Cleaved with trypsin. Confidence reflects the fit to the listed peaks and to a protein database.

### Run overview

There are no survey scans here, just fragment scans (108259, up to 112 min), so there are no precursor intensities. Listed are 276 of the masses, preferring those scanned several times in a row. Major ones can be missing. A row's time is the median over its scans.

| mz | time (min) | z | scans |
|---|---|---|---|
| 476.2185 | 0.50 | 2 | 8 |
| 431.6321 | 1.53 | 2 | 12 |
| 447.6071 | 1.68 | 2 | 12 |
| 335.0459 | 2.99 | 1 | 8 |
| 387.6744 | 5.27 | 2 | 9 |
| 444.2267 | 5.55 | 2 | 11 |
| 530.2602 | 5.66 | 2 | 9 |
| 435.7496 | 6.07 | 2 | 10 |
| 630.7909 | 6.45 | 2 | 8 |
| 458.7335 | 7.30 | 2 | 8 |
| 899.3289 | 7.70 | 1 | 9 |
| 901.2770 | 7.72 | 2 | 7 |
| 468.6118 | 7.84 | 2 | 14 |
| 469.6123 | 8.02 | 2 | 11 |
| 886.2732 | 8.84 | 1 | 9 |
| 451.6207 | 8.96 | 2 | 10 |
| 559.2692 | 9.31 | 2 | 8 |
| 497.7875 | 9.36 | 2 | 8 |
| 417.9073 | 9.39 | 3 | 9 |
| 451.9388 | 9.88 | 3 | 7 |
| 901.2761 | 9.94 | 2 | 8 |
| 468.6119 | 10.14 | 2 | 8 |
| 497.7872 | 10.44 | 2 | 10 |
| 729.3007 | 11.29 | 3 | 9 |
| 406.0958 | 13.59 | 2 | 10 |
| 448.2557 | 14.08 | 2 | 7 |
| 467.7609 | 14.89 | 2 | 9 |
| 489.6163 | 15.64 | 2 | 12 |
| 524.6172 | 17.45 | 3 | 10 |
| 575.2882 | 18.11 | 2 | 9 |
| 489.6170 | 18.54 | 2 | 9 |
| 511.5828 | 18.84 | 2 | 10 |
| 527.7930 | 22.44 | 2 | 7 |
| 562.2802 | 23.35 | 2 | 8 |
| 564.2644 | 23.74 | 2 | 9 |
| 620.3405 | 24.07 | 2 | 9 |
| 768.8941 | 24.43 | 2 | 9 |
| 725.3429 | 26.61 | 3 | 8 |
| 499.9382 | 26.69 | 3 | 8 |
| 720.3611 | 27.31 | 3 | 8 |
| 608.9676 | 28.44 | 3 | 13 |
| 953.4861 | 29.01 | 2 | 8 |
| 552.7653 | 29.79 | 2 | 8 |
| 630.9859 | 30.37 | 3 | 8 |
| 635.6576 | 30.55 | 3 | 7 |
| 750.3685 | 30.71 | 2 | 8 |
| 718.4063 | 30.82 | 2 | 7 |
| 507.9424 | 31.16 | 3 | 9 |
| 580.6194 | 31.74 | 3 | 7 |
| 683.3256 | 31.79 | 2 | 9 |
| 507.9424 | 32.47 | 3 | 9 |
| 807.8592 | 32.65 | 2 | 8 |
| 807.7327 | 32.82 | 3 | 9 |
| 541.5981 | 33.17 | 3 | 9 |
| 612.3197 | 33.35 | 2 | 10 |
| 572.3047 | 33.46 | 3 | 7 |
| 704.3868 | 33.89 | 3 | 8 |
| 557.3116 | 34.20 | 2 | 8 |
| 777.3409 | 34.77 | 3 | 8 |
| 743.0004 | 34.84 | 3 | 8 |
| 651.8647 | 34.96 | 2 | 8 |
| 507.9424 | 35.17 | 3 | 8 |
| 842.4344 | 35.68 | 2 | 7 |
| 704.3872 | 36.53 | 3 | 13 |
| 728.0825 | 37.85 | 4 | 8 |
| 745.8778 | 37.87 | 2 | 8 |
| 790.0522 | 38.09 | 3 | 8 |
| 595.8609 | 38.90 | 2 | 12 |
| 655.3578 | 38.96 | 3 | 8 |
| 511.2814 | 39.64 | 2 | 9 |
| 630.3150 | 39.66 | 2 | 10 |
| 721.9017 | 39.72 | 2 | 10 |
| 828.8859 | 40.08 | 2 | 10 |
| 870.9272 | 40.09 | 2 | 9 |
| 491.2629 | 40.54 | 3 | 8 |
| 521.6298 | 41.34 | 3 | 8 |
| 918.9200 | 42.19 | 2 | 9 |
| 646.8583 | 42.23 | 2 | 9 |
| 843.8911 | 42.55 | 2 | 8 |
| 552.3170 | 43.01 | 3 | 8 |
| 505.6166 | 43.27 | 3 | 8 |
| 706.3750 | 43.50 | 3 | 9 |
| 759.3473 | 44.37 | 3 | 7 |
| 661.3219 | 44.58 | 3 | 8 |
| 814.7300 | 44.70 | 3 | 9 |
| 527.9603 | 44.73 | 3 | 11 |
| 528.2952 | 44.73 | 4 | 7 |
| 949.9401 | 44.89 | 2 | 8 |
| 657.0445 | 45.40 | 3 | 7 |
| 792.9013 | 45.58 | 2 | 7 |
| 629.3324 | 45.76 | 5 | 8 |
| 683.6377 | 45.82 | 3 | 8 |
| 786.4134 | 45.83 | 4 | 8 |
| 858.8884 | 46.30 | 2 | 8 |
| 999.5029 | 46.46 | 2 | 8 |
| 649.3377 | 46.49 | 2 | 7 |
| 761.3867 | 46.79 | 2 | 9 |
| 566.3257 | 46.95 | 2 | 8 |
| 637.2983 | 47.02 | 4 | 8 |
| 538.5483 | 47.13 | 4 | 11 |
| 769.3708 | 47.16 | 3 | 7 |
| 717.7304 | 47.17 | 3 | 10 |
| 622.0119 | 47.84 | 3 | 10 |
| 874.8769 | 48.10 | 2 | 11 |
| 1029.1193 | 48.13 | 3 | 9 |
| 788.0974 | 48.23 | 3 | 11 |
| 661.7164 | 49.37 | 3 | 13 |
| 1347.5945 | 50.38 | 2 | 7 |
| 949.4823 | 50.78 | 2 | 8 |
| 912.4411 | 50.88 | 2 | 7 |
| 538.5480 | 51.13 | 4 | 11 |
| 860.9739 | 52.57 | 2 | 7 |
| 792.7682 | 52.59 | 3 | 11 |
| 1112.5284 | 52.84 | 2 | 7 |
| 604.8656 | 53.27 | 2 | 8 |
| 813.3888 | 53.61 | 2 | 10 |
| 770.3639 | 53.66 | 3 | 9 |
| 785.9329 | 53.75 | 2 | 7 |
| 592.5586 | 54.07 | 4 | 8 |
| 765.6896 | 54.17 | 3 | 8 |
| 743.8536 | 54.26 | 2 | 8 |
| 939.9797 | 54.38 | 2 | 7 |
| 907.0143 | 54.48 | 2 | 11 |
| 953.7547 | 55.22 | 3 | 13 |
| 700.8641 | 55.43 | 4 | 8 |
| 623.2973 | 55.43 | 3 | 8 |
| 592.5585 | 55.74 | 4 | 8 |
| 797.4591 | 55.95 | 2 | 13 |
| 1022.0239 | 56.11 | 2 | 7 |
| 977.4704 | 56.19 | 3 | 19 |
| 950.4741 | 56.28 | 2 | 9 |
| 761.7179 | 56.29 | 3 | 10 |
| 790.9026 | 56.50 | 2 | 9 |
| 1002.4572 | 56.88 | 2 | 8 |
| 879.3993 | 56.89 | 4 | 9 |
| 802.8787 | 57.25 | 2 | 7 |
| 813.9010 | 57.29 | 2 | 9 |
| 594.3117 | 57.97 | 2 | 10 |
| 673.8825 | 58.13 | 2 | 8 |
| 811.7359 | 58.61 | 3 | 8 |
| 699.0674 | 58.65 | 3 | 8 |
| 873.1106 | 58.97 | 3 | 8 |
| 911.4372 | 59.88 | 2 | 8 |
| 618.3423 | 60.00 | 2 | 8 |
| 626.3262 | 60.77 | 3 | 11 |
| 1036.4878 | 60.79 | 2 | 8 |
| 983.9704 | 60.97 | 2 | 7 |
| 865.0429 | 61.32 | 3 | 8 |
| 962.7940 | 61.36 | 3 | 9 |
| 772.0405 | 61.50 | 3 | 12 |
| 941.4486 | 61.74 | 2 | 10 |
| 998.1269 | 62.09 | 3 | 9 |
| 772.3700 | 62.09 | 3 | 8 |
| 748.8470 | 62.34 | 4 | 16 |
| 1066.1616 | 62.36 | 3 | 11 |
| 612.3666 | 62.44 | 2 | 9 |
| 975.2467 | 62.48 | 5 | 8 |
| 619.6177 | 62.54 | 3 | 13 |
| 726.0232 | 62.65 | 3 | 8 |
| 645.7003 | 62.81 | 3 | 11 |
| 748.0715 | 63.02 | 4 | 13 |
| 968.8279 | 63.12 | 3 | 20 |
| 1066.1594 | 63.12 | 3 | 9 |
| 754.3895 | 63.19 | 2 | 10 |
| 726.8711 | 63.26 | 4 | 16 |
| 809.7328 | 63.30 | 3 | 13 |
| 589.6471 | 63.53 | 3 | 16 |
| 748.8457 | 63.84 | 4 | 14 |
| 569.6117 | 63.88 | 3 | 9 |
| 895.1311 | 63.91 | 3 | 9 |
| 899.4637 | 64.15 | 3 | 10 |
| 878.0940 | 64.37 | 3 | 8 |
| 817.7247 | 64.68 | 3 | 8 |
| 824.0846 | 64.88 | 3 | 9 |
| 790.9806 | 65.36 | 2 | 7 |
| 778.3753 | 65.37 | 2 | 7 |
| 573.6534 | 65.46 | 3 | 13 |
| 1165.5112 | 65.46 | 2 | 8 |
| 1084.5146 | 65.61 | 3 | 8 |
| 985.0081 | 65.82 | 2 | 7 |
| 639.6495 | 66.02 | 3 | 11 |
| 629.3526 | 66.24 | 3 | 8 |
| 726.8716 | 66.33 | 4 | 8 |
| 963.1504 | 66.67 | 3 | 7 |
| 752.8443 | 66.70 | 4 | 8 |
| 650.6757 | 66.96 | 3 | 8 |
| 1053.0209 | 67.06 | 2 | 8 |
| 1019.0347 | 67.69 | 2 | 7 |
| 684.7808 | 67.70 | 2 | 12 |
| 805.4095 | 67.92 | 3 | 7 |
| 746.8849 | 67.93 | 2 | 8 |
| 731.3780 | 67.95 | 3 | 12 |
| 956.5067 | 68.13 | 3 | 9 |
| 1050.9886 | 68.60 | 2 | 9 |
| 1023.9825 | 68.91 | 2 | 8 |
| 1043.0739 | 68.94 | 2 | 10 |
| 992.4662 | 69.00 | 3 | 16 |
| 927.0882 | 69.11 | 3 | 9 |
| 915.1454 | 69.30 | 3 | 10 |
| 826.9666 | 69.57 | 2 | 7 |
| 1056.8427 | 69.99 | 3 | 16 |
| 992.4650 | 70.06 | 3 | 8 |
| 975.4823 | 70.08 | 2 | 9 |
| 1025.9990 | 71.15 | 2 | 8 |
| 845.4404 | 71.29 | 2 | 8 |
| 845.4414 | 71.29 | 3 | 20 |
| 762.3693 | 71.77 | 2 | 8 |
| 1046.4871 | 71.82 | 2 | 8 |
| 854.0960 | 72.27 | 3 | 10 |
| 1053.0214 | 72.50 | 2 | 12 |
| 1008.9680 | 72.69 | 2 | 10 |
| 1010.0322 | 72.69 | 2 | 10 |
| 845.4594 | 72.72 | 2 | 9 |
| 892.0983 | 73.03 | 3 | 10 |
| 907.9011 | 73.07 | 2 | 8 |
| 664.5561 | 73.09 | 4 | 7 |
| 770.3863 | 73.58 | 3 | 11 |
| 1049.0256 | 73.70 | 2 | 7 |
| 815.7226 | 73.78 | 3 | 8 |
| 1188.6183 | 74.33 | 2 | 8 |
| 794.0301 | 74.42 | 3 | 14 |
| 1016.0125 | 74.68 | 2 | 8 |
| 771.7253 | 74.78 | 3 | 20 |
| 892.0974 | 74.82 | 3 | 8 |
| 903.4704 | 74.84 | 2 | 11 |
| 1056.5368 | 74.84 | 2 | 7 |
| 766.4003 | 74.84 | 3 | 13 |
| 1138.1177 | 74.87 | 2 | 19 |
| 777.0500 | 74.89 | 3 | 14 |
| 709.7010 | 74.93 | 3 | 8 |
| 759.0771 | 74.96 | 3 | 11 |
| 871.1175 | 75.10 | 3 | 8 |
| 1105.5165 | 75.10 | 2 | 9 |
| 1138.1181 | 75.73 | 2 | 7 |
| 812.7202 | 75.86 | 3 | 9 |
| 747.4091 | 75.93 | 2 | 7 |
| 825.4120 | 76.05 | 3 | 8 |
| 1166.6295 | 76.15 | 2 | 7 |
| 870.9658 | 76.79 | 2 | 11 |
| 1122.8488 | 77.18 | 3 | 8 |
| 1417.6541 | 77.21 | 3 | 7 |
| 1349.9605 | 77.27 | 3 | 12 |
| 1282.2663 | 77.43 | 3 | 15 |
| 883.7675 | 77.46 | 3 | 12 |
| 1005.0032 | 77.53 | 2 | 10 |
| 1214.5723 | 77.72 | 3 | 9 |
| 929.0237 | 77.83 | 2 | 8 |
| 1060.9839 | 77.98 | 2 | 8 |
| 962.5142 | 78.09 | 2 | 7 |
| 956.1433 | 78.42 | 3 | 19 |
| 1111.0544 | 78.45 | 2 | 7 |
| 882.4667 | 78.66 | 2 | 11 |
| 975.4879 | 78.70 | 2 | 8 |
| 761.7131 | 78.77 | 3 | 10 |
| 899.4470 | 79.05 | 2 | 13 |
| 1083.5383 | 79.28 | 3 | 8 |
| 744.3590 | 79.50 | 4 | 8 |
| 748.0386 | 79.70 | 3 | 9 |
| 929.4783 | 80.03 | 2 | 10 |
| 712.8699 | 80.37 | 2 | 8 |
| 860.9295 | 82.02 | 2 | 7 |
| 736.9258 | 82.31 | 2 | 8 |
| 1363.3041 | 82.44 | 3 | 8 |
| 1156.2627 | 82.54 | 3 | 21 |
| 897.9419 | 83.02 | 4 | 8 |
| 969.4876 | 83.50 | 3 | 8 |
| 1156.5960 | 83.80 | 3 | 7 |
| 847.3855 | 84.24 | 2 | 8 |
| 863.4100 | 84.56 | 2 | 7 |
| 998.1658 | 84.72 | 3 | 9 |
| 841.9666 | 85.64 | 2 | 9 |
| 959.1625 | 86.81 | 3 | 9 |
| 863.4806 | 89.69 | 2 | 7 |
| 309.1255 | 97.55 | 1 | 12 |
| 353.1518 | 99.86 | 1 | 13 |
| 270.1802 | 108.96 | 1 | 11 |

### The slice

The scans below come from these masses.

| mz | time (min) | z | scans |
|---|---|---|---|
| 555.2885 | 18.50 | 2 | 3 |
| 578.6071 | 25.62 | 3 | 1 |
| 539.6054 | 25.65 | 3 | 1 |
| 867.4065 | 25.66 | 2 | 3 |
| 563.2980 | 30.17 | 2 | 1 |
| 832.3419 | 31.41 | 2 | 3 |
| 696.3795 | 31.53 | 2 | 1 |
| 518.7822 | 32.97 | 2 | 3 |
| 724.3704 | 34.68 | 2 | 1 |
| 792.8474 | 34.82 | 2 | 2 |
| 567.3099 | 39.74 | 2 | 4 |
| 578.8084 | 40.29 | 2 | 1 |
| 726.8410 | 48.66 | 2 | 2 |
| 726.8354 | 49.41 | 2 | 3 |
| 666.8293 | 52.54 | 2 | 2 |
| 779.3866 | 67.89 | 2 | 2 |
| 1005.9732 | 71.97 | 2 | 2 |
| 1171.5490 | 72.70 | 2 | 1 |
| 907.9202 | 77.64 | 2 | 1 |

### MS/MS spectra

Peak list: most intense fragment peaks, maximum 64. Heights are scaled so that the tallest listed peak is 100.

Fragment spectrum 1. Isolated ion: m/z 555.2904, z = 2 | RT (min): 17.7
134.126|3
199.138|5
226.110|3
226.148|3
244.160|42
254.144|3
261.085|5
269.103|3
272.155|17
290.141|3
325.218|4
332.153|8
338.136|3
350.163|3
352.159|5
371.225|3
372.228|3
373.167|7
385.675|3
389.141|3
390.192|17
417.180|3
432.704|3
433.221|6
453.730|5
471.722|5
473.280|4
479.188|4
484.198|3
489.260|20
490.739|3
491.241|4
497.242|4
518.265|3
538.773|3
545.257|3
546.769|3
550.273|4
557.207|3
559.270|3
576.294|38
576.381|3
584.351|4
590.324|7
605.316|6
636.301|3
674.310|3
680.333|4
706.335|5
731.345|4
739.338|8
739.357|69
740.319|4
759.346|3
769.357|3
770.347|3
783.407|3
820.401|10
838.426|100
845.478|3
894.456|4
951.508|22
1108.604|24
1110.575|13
Rank 1: no reliable match

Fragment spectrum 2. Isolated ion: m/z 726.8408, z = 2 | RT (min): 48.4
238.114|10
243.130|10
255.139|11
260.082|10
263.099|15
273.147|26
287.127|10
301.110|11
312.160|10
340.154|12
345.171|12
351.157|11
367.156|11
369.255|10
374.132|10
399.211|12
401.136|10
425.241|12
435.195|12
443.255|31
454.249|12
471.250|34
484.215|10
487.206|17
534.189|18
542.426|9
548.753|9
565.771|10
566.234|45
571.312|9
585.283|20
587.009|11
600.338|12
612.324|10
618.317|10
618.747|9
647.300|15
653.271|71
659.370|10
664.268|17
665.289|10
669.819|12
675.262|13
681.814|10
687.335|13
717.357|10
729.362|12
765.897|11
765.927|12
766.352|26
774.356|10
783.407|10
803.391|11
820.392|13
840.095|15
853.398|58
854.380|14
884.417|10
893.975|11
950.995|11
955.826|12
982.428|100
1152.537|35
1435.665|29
Rank 1: GGSVGIESISMMER (prob. 0.99)
Marked peaks: 340.154 b5-H2O; 435.195 y3; 471.250 b6; 566.234 y4; 653.271 y5; 669.819 y12++; 687.335 b8; 766.352 y6; 853.398 y7; 982.428 y8; 1152.537 y10

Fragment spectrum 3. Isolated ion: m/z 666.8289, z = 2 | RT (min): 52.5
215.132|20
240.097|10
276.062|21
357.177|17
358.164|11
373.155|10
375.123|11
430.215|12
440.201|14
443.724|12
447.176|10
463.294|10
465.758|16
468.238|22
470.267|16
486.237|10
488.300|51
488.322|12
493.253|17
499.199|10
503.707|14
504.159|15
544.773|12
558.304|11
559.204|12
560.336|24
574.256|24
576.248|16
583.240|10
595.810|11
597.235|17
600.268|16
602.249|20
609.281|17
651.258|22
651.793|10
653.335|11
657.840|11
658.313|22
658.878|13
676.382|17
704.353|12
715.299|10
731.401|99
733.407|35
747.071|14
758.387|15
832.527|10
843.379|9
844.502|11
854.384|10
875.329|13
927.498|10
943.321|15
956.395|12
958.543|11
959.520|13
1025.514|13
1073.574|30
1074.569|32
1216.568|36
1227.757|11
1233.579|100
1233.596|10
Rank 1: VC[+57.0215]DNLGWELVK (prob. 0.99)
Marked peaks: 373.155 GWE internal; 486.237 LGWE internal; 488.300 y4; 602.249 b5; 657.840 p-H2O++; 658.313 p-NH3++; 731.401 y6; 844.502 y7; 956.395 b8-H2O; 958.543 y8; 1073.574 y9; 1074.569 y9 iso1; 1216.568 y10-NH3; 1233.596 y10

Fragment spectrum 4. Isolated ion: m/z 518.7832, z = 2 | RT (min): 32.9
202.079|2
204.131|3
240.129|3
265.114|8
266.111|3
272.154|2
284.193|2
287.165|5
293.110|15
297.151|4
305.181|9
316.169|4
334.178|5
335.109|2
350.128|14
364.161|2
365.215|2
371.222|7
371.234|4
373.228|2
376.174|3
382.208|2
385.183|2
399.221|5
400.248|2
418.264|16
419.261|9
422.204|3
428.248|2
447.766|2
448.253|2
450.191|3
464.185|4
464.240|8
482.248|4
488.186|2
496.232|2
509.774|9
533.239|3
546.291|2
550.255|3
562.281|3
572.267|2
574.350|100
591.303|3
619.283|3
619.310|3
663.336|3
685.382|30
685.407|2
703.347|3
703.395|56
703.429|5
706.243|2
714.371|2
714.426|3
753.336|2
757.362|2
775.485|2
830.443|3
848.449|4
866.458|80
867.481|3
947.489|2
Rank 1: GLYEGVLTGK (prob. 0.99)
Marked peaks: 204.131 y2; 293.110 YE internal; 305.181 y3; 316.169 b3-H2O; 334.178 b3; 399.221 EGVL internal; 400.248 y4-H2O; 418.264 y4; 509.774 p-H2O++; 574.350 y6; 619.310 b6; 685.382 y7-H2O; 703.395 y7; 714.371 b7-H2O; 848.449 y8-H2O; 866.458 y8

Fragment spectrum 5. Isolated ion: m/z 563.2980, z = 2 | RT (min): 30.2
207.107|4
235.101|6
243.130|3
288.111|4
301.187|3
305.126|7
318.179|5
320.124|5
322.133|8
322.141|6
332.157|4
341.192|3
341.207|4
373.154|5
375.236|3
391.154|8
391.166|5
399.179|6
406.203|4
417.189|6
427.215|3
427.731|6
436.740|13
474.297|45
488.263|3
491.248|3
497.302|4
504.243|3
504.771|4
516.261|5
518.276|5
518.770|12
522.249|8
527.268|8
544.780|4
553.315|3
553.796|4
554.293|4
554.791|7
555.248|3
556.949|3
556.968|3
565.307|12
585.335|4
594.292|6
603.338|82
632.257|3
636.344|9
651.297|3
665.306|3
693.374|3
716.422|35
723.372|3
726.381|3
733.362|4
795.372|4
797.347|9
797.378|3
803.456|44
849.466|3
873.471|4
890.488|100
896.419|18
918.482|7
Rank 1: AYSSLEVISR isolated at M+1 (prob. 0.99)
Marked peaks: 243.130 LE internal; 322.141 b3; 375.236 y3; 391.166 b4-H2O; 436.740 y8-H2O++; 474.297 y4; 504.243 b5-H2O; 518.276 y9-H2O++; 518.770 y9-NH3++; 522.249 b5; 527.268 y9++; 553.796 p-H2O++; 554.293 p-NH3++; 554.791 p-NH3++ iso1; 585.335 y5-H2O; 603.338 y5; 651.297 b6; 716.422 y6; 803.456 y7; 873.471 y8-NH3; 890.488 y8

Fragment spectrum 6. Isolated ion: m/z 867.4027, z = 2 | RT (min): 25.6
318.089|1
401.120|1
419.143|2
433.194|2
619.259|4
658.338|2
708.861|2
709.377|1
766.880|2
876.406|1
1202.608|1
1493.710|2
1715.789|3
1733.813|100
Rank 1: SDDTLLNVEKGEEER (prob. 0.90)
Marked peaks: 318.089 b3; 401.120 b4-H2O; 419.143 b4; 433.194 y3; 619.259 y5; 658.338 y11++; 708.861 y12++; 876.406 y7

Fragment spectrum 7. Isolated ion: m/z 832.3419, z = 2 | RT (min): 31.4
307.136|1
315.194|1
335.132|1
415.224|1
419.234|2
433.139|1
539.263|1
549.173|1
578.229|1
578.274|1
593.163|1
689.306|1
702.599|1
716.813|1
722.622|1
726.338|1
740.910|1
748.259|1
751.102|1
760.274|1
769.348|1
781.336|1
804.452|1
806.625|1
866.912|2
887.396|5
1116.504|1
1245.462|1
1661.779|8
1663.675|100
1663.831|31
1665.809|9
Rank 1: AC[+57.0215]GMEDLSDHEIMR (prob. 0.75)
Marked peaks: 549.173 b5; 716.813 y12++; 887.396 y7; 1245.462 b11

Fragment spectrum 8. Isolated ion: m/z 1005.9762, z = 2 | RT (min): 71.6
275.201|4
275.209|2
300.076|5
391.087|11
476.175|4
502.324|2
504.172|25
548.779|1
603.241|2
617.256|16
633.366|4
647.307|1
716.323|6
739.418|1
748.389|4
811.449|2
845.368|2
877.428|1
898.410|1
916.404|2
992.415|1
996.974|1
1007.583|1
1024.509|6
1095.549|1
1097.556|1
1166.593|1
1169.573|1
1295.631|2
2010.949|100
Rank 1: DC[+57.0215]DLIVEAAFEDMQVKK (prob. 0.99)
Marked peaks: 275.209 y2; 391.087 b3; 476.175 a4; 502.324 y4; 504.172 b4; 617.256 b5; 633.366 y5; 716.323 b6; 748.389 y6; 845.368 b7; 877.428 y7; 898.410 b8-H2O; 916.404 b8; 996.974 p-H2O++; 1024.509 y8; 1095.549 y9; 1166.593 y10; 1295.631 y11; 2010.949 p

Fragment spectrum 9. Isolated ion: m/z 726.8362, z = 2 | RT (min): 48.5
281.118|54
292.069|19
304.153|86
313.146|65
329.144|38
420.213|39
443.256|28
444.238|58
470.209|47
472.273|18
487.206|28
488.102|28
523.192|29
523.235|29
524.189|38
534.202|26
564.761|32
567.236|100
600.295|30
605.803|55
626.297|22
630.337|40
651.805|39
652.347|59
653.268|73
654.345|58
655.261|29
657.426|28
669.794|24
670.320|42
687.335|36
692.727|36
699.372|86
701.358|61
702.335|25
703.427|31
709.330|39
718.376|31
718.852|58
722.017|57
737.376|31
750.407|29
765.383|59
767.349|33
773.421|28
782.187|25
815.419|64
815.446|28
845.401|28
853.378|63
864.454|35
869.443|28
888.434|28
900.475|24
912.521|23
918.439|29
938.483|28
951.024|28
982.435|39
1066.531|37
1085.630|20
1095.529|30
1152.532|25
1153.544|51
Same precursor as scan 2 and at about the same time. Shared peaks include that scan's b8, y5, y7, y8 and y10.
Rank 1: GGSVGIESISMMER (prob. 0.90)
Marked peaks: 600.295 b7; 626.297 y11++; 653.268 y5; 687.335 b8; 853.378 y7; 869.443 b10-H2O; 982.435 y8; 1095.529 y9; 1152.532 y10

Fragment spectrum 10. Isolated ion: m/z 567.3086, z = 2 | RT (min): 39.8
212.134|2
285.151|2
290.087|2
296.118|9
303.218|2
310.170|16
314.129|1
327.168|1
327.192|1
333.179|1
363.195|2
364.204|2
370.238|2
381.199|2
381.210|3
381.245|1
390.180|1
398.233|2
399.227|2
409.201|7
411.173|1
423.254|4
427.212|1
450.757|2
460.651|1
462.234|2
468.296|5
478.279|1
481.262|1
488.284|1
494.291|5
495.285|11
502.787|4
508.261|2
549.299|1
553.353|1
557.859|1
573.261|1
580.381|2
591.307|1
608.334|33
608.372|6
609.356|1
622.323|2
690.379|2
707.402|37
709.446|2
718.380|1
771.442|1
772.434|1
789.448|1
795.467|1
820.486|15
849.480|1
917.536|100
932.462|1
Rank 1: ESPLVNALYK (prob. 0.99)
Marked peaks: 285.151 VNA internal; 296.118 b3-H2O; 310.170 y2; 314.129 b3; 398.233 LVNA internal; 409.201 b4-H2O; 423.254 y3; 427.212 b4; 450.757 y8-NH3++; 494.291 y4; 495.285 PLVNA internal; 502.787 y9++; 591.307 y5-NH3; 608.334 y5; 608.372 PLVNAL internal; 622.323 b6-H2O; 690.379 y6-NH3; 707.402 y6; 820.486 y7; 917.536 y8

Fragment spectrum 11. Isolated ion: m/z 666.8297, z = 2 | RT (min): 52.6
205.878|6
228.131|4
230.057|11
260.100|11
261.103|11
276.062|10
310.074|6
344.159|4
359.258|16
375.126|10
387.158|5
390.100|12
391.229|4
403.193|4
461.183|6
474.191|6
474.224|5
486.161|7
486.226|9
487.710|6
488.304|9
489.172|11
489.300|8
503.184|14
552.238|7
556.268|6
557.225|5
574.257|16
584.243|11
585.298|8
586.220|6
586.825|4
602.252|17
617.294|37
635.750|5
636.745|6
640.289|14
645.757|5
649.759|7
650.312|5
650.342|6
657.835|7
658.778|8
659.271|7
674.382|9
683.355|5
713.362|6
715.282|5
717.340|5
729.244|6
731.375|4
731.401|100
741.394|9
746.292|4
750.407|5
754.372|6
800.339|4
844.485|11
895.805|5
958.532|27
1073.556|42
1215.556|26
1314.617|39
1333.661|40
Same precursor as scan 3 and at about the same time. The peaks in common include that scan's b5, y4, y6, y7, y8 and y9.
Rank 1: VC[+57.0215]DNLGWELVK (prob. 0.99)
Marked peaks: 228.131 NL internal; 276.062 C[+57.0215]D internal; 359.258 y3; 375.126 b3; 486.226 LGWE internal; 488.304 y4; 489.172 b4; 503.184 C[+57.0215]DNL internal; 574.257 a5; 584.243 b5-H2O; 602.252 b5; 617.294 y10++; 659.271 b6; 674.382 y5; 731.401 y6; 844.485 y7; 958.532 y8; 1073.556 y9

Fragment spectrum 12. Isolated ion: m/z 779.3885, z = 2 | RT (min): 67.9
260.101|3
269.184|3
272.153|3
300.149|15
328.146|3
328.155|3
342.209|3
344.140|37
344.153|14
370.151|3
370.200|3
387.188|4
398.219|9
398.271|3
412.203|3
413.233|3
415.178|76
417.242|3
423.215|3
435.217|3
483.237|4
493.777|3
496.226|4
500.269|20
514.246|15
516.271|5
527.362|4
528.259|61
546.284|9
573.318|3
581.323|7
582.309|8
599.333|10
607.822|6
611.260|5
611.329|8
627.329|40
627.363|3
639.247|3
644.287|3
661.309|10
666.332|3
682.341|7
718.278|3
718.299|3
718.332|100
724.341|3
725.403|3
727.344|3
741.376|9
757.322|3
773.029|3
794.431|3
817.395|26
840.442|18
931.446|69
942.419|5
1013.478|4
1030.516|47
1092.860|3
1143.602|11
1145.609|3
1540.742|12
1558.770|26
Rank 1: DIDALVNVGDELER (prob. 0.99)
Marked peaks: 344.140 b3; 413.233 IDAL internal; 415.178 b4; 417.242 y3; 500.269 a5; 528.259 b5; 546.284 y4; 599.333 a6; 607.822 y11++; 627.329 b6; 644.287 y5-NH3; 661.309 y5; 718.332 y6; 724.341 b7-NH3; 741.376 b7; 817.395 y7; 840.442 b8; 931.446 y8; 1013.478 y9-NH3; 1030.516 y9; 1143.602 y10

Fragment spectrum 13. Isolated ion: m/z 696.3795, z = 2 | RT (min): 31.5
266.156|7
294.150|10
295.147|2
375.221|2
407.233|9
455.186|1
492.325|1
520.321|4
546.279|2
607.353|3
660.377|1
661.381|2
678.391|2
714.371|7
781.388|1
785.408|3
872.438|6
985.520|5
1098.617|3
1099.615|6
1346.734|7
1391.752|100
Rank 1: [+57.0215]-HVIISAPAGNDLK (prob. 0.65); or H[+57.0215]VIISAPAGNDLK (prob. 0.10)
Marked peaks, assuming the first: 266.156 a2; 294.150 b2; 375.221 y3; 407.233 b3; 455.186 PAGND internal; 492.325 a4; 520.321 b4; 546.279 y5; 607.353 b5; 660.377 b6-H2O; 678.391 b6; 714.371 y7; 785.408 y8; 872.438 y9; 985.520 y10; 1098.617 y11; 1391.752 p

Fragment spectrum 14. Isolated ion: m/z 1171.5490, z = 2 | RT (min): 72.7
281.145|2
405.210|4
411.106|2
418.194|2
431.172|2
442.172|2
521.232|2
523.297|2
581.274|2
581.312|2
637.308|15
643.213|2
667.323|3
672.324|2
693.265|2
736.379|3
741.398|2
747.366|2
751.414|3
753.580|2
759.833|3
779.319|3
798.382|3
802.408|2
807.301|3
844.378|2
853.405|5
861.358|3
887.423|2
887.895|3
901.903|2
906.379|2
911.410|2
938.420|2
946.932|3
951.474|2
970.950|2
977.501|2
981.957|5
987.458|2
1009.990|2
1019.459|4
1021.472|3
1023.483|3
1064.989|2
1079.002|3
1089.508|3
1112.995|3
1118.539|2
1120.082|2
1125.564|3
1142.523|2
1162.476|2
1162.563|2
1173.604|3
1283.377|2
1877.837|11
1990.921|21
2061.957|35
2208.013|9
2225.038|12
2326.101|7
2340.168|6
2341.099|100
Rank 1: NVESDDFVLKEDSGAVDGIAYV (prob. 0.99)
Marked peaks: 281.145 y2; 405.210 GIAY internal; 431.172 VESD internal; 637.308 y6; 643.213 b6-NH3; 736.379 y7; 759.833 b14-NH3++; 779.319 a7; 807.301 b7; 844.378 b16-H2O++; 853.405 b16++; 901.903 b17-H2O++; 906.379 b8; 951.474 y10; 987.458 b19-NH3++; 1019.459 b9; 1064.989 y20++; 1112.995 b21++; 1162.563 p-H2O++; 1877.837 b18; 1990.921 b19; 2061.957 b20; 2208.013 b21-NH3; 2225.038 b21

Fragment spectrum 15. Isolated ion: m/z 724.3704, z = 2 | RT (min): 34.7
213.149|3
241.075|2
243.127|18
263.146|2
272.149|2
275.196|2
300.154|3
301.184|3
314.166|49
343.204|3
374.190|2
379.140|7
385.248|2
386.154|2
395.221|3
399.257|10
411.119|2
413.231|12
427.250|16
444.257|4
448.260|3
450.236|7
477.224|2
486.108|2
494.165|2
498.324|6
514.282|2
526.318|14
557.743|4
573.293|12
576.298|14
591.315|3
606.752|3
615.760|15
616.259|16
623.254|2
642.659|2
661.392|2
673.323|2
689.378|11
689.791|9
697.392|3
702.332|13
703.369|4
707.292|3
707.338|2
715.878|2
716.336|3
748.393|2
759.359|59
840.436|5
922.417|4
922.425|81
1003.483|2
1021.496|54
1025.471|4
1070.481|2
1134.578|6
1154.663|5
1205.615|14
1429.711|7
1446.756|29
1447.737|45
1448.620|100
Rank 1: IEAIVYGEETAPR (prob. 0.99)
Marked peaks: 243.127 b2; 314.166 b3; 343.204 y3; 399.257 a4; 427.250 b4; 444.257 y4; 498.324 a5; 526.318 b5; 573.293 y5; 689.378 b6; 702.332 y6; 759.359 y7; 922.425 y8; 1003.483 y9-H2O; 1021.496 y9; 1134.578 y10; 1205.615 y11

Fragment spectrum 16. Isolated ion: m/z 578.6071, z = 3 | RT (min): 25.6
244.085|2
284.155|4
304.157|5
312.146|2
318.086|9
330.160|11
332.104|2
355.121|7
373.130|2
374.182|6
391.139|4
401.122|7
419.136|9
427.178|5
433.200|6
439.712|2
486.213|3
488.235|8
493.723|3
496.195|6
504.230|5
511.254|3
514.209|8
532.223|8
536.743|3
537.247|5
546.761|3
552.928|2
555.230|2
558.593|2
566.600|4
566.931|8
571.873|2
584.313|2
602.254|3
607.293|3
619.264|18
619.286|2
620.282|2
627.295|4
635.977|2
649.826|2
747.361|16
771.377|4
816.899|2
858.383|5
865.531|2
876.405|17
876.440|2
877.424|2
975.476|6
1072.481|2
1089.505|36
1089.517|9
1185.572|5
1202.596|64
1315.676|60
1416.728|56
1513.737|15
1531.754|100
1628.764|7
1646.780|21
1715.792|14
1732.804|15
The same neutral mass as scan 6, in a different charge state and at about the same time. Shared peaks include that scan's b4, y3, y5 and y7.
Rank 1: SDDTLLNVEKGEEER (prob. 0.99)
Marked peaks: 304.157 y2; 374.182 y6++; 401.122 b4-H2O; 419.136 b4; 433.200 y3; 488.235 y8++; 504.230 a5; 511.254 y13+++; 514.209 b5-H2O; 532.223 b5; 536.743 y9-NH3++; 619.264 y5; 627.295 b6-H2O; 649.826 y11-NH3++; 747.361 y6; 858.383 y7-H2O; 876.405 y7; 975.476 y8; 1072.481 y9-NH3; 1089.517 y9; 1185.572 y10-NH3; 1202.596 y10; 1315.676 y11; 1416.728 y12; 1513.737 y13-H2O; 1531.754 y13; 1628.764 y14-H2O; 1646.780 y14

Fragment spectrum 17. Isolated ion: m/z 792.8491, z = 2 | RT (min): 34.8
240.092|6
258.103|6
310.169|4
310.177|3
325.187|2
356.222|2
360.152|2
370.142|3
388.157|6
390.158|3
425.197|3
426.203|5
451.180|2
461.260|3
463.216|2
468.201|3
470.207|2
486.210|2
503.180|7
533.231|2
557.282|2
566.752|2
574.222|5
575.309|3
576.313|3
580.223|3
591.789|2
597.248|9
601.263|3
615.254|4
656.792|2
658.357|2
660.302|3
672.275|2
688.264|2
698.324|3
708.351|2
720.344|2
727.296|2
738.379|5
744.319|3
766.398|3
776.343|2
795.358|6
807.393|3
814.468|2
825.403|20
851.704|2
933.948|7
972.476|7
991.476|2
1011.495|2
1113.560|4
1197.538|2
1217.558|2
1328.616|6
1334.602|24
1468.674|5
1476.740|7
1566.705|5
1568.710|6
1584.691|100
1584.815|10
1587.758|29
Rank 1: SYHDANMDLIDYK (prob. 0.90)
Marked peaks: 310.177 y2; 370.142 b3-H2O; 388.157 b3; 425.197 y3; 503.180 b4; 574.222 b5; 688.264 b6; 766.398 y6; 1011.495 y8; 1197.538 y10; 1334.602 y11; 1584.691 p

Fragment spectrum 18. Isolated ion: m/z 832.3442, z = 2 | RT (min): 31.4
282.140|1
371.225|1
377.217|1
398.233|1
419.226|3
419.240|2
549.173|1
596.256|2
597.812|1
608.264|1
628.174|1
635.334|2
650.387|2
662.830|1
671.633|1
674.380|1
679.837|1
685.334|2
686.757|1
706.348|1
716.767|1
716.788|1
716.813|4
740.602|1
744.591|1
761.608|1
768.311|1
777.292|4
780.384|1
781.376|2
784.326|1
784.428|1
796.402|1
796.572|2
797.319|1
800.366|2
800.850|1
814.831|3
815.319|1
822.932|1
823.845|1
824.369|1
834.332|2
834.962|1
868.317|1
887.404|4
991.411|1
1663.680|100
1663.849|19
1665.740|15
Rank 1: AC[+57.0215]GMEDLSDHEIMR (prob. 0.85)
Marked peaks: 419.240 y3; 549.173 b5; 685.334 y5; 716.813 y12++; 777.292 b7; 800.366 y6; 823.845 p-NH3++; 887.404 y7; 1663.680 p

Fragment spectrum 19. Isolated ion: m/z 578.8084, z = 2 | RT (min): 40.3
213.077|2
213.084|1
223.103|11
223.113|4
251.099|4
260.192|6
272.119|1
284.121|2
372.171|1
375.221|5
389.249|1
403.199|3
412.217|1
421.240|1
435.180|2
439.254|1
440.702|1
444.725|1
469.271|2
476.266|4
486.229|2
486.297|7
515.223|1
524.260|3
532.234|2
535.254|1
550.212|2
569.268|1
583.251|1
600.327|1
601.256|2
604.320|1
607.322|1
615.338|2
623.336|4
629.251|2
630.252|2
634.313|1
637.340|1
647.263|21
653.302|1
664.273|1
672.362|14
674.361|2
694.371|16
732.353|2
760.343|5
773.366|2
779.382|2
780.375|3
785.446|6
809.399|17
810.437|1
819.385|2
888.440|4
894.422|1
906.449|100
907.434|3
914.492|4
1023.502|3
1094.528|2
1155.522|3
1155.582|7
Rank 1: ELEIGEPTLR (prob. 0.90)
Marked peaks: 372.171 b3; 389.249 y3; 469.271 y4-NH3; 486.297 y4; 524.260 b5-H2O; 615.338 y5; 653.302 b6-H2O; 672.362 y6; 785.446 y7; 914.492 y8
Likely co-fragmented peptide: SYPDAFTDLK (2+), giving 251.099 b2; 260.192 y2; 375.221 y3; 476.266 y4; 623.336 y5; 694.371 y6; 809.399 y7; 906.449 y8

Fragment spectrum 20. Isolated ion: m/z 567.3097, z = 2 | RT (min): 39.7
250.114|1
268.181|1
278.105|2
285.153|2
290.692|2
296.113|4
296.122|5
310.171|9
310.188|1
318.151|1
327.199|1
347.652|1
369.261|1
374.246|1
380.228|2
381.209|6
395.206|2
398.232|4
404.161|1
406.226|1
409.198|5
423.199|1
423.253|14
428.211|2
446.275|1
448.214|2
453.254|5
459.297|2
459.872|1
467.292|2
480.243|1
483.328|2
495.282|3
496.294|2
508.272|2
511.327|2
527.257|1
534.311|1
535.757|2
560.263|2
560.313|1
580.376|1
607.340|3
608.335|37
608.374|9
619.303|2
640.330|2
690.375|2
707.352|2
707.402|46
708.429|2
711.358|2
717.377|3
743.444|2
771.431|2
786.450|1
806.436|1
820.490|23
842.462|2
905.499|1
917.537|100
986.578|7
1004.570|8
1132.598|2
Same precursor as scan 10 and at about the same time. Recurring here: scan 10's y2, y3, y5, y6, y7 and y8.
Rank 1: ESPLVNALYK (prob. 0.99)
Marked peaks: 285.153 VNA internal; 296.122 b3-H2O; 310.171 y2; 327.199 LVN internal; 406.226 y3-NH3; 409.198 b4-H2O; 423.253 y3; 508.272 b5-H2O; 608.335 y5; 608.374 PLVNAL internal; 640.330 b6; 690.375 y6-NH3; 707.402 y6; 711.358 b7; 806.436 b8-H2O; 820.490 y7; 917.537 y8; 986.578 y9-H2O; 1004.570 y9

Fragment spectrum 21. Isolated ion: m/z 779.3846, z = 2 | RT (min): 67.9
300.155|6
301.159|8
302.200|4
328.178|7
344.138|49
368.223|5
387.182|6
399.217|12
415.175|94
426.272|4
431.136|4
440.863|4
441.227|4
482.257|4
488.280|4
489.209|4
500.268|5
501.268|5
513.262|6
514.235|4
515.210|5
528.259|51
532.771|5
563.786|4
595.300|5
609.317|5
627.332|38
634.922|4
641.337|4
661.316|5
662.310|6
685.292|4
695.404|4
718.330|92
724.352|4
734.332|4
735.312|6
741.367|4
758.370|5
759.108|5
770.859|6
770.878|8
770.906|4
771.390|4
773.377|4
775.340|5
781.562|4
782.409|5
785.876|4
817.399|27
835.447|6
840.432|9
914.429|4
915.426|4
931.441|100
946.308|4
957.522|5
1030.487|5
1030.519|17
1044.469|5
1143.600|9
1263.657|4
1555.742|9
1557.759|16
The same precursor as scan 12 and at about the same time. Recurring here: that scan's b7, b8, y5, y6, y7, y8, y9 and y10.
Rank 1: DIDALVNVGDELER (prob. 0.99)
Marked peaks: 300.155 IDA internal; 344.138 b3; 387.182 a4; 399.217 DALV internal; 415.175 b4; 500.268 a5; 528.259 b5; 563.786 y10-NH3++; 609.317 b6-H2O; 627.332 b6; 661.316 y5; 718.330 y6; 724.352 b7-NH3; 741.367 b7; 770.878 p-NH3++; 817.399 y7; 840.432 b8; 914.429 y8-NH3; 915.426 y8-NH3 iso1; 931.441 y8; 1030.519 y9; 1143.600 y10; 1557.759 p

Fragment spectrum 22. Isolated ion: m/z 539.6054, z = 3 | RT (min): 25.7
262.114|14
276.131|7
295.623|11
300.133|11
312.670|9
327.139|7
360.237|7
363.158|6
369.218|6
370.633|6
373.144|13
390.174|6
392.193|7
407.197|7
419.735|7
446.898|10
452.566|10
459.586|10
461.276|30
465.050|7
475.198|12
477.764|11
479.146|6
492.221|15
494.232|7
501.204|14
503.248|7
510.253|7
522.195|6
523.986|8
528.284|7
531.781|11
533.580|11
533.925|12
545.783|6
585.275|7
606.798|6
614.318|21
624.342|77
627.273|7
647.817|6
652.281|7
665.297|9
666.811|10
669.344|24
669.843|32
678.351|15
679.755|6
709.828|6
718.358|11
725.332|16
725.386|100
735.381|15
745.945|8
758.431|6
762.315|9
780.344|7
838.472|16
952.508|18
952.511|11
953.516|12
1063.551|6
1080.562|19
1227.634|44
Rank 1: FNQFQNITYTGKR (prob. 0.99)
Marked peaks: 262.114 b2; 276.131 QF internal; 312.670 y5++; 360.237 y3; 373.144 b3-NH3; 390.174 b3; 419.735 y7++; 452.566 y11+++; 461.276 y4; 531.781 y9-H2O++; 533.925 p-NH3+++; 614.318 y10++; 624.342 y5; 665.297 b5; 669.344 y11-H2O++; 669.843 y11-NH3++; 678.351 y11++; 725.386 y6; 735.381 y12++; 762.315 b6-NH3; 838.472 y7; 952.511 y8; 953.516 y8 iso1; 1063.551 y9-NH3; 1080.562 y9; 1227.634 y10

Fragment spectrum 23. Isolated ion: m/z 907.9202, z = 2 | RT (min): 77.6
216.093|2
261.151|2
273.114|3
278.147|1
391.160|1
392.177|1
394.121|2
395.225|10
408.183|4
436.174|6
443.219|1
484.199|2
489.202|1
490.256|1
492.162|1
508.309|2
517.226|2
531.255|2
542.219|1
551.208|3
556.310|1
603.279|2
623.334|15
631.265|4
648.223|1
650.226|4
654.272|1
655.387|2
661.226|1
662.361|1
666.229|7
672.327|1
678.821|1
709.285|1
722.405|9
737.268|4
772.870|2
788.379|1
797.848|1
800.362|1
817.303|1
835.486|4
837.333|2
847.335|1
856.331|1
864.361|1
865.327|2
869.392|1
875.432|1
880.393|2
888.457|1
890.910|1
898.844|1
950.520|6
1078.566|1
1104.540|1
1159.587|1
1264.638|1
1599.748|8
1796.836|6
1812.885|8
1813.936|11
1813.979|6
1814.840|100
Rank 1: SQGYDDAQDLVDLFTK (prob. 0.99)
Marked peaks: 216.093 b2; 273.114 b3; 394.121 YDD internal; 395.225 y3; 408.183 a4; 436.174 b4; 508.309 y4; 551.208 b5; 623.334 y5; 648.223 b6-H2O; 666.229 b6; 722.405 y6; 737.268 b7; 800.362 y14++; 835.486 y7; 837.333 a8; 865.327 b8; 950.520 y8; 1078.566 y9; 1264.638 y11; 1599.748 y14; 1814.840 p

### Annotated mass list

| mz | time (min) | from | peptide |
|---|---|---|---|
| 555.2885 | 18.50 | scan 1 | unlabelled |
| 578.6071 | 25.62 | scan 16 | SDDTLLNVEKGEEER |
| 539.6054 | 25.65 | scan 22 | FNQFQNITYTGKR |
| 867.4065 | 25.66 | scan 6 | SDDTLLNVEKGEEER |
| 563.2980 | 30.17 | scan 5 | AYSSLEVISR isolated at M+1 |
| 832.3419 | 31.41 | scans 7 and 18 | AC[+57.0215]GMEDLSDHEIMR |
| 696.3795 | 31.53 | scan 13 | [+57.0215]-HVIISAPAGNDLK (uncertain) |
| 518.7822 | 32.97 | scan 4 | GLYEGVLTGK |
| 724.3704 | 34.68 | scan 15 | IEAIVYGEETAPR |
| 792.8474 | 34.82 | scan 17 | SYHDANMDLIDYK |
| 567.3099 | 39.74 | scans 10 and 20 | ESPLVNALYK |
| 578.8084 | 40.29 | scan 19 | ELEIGEPTLR |
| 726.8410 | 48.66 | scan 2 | GGSVGIESISMMER |
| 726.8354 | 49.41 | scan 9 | GGSVGIESISMMER |
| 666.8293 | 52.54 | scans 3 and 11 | VC[+57.0215]DNLGWELVK |
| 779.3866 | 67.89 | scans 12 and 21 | DIDALVNVGDELER |
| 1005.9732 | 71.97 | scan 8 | DC[+57.0215]DLIVEAAFEDMQVKK |
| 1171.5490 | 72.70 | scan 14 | NVESDDFVLKEDSGAVDGIAYV |
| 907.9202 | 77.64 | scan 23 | SQGYDDAQDLVDLFTK |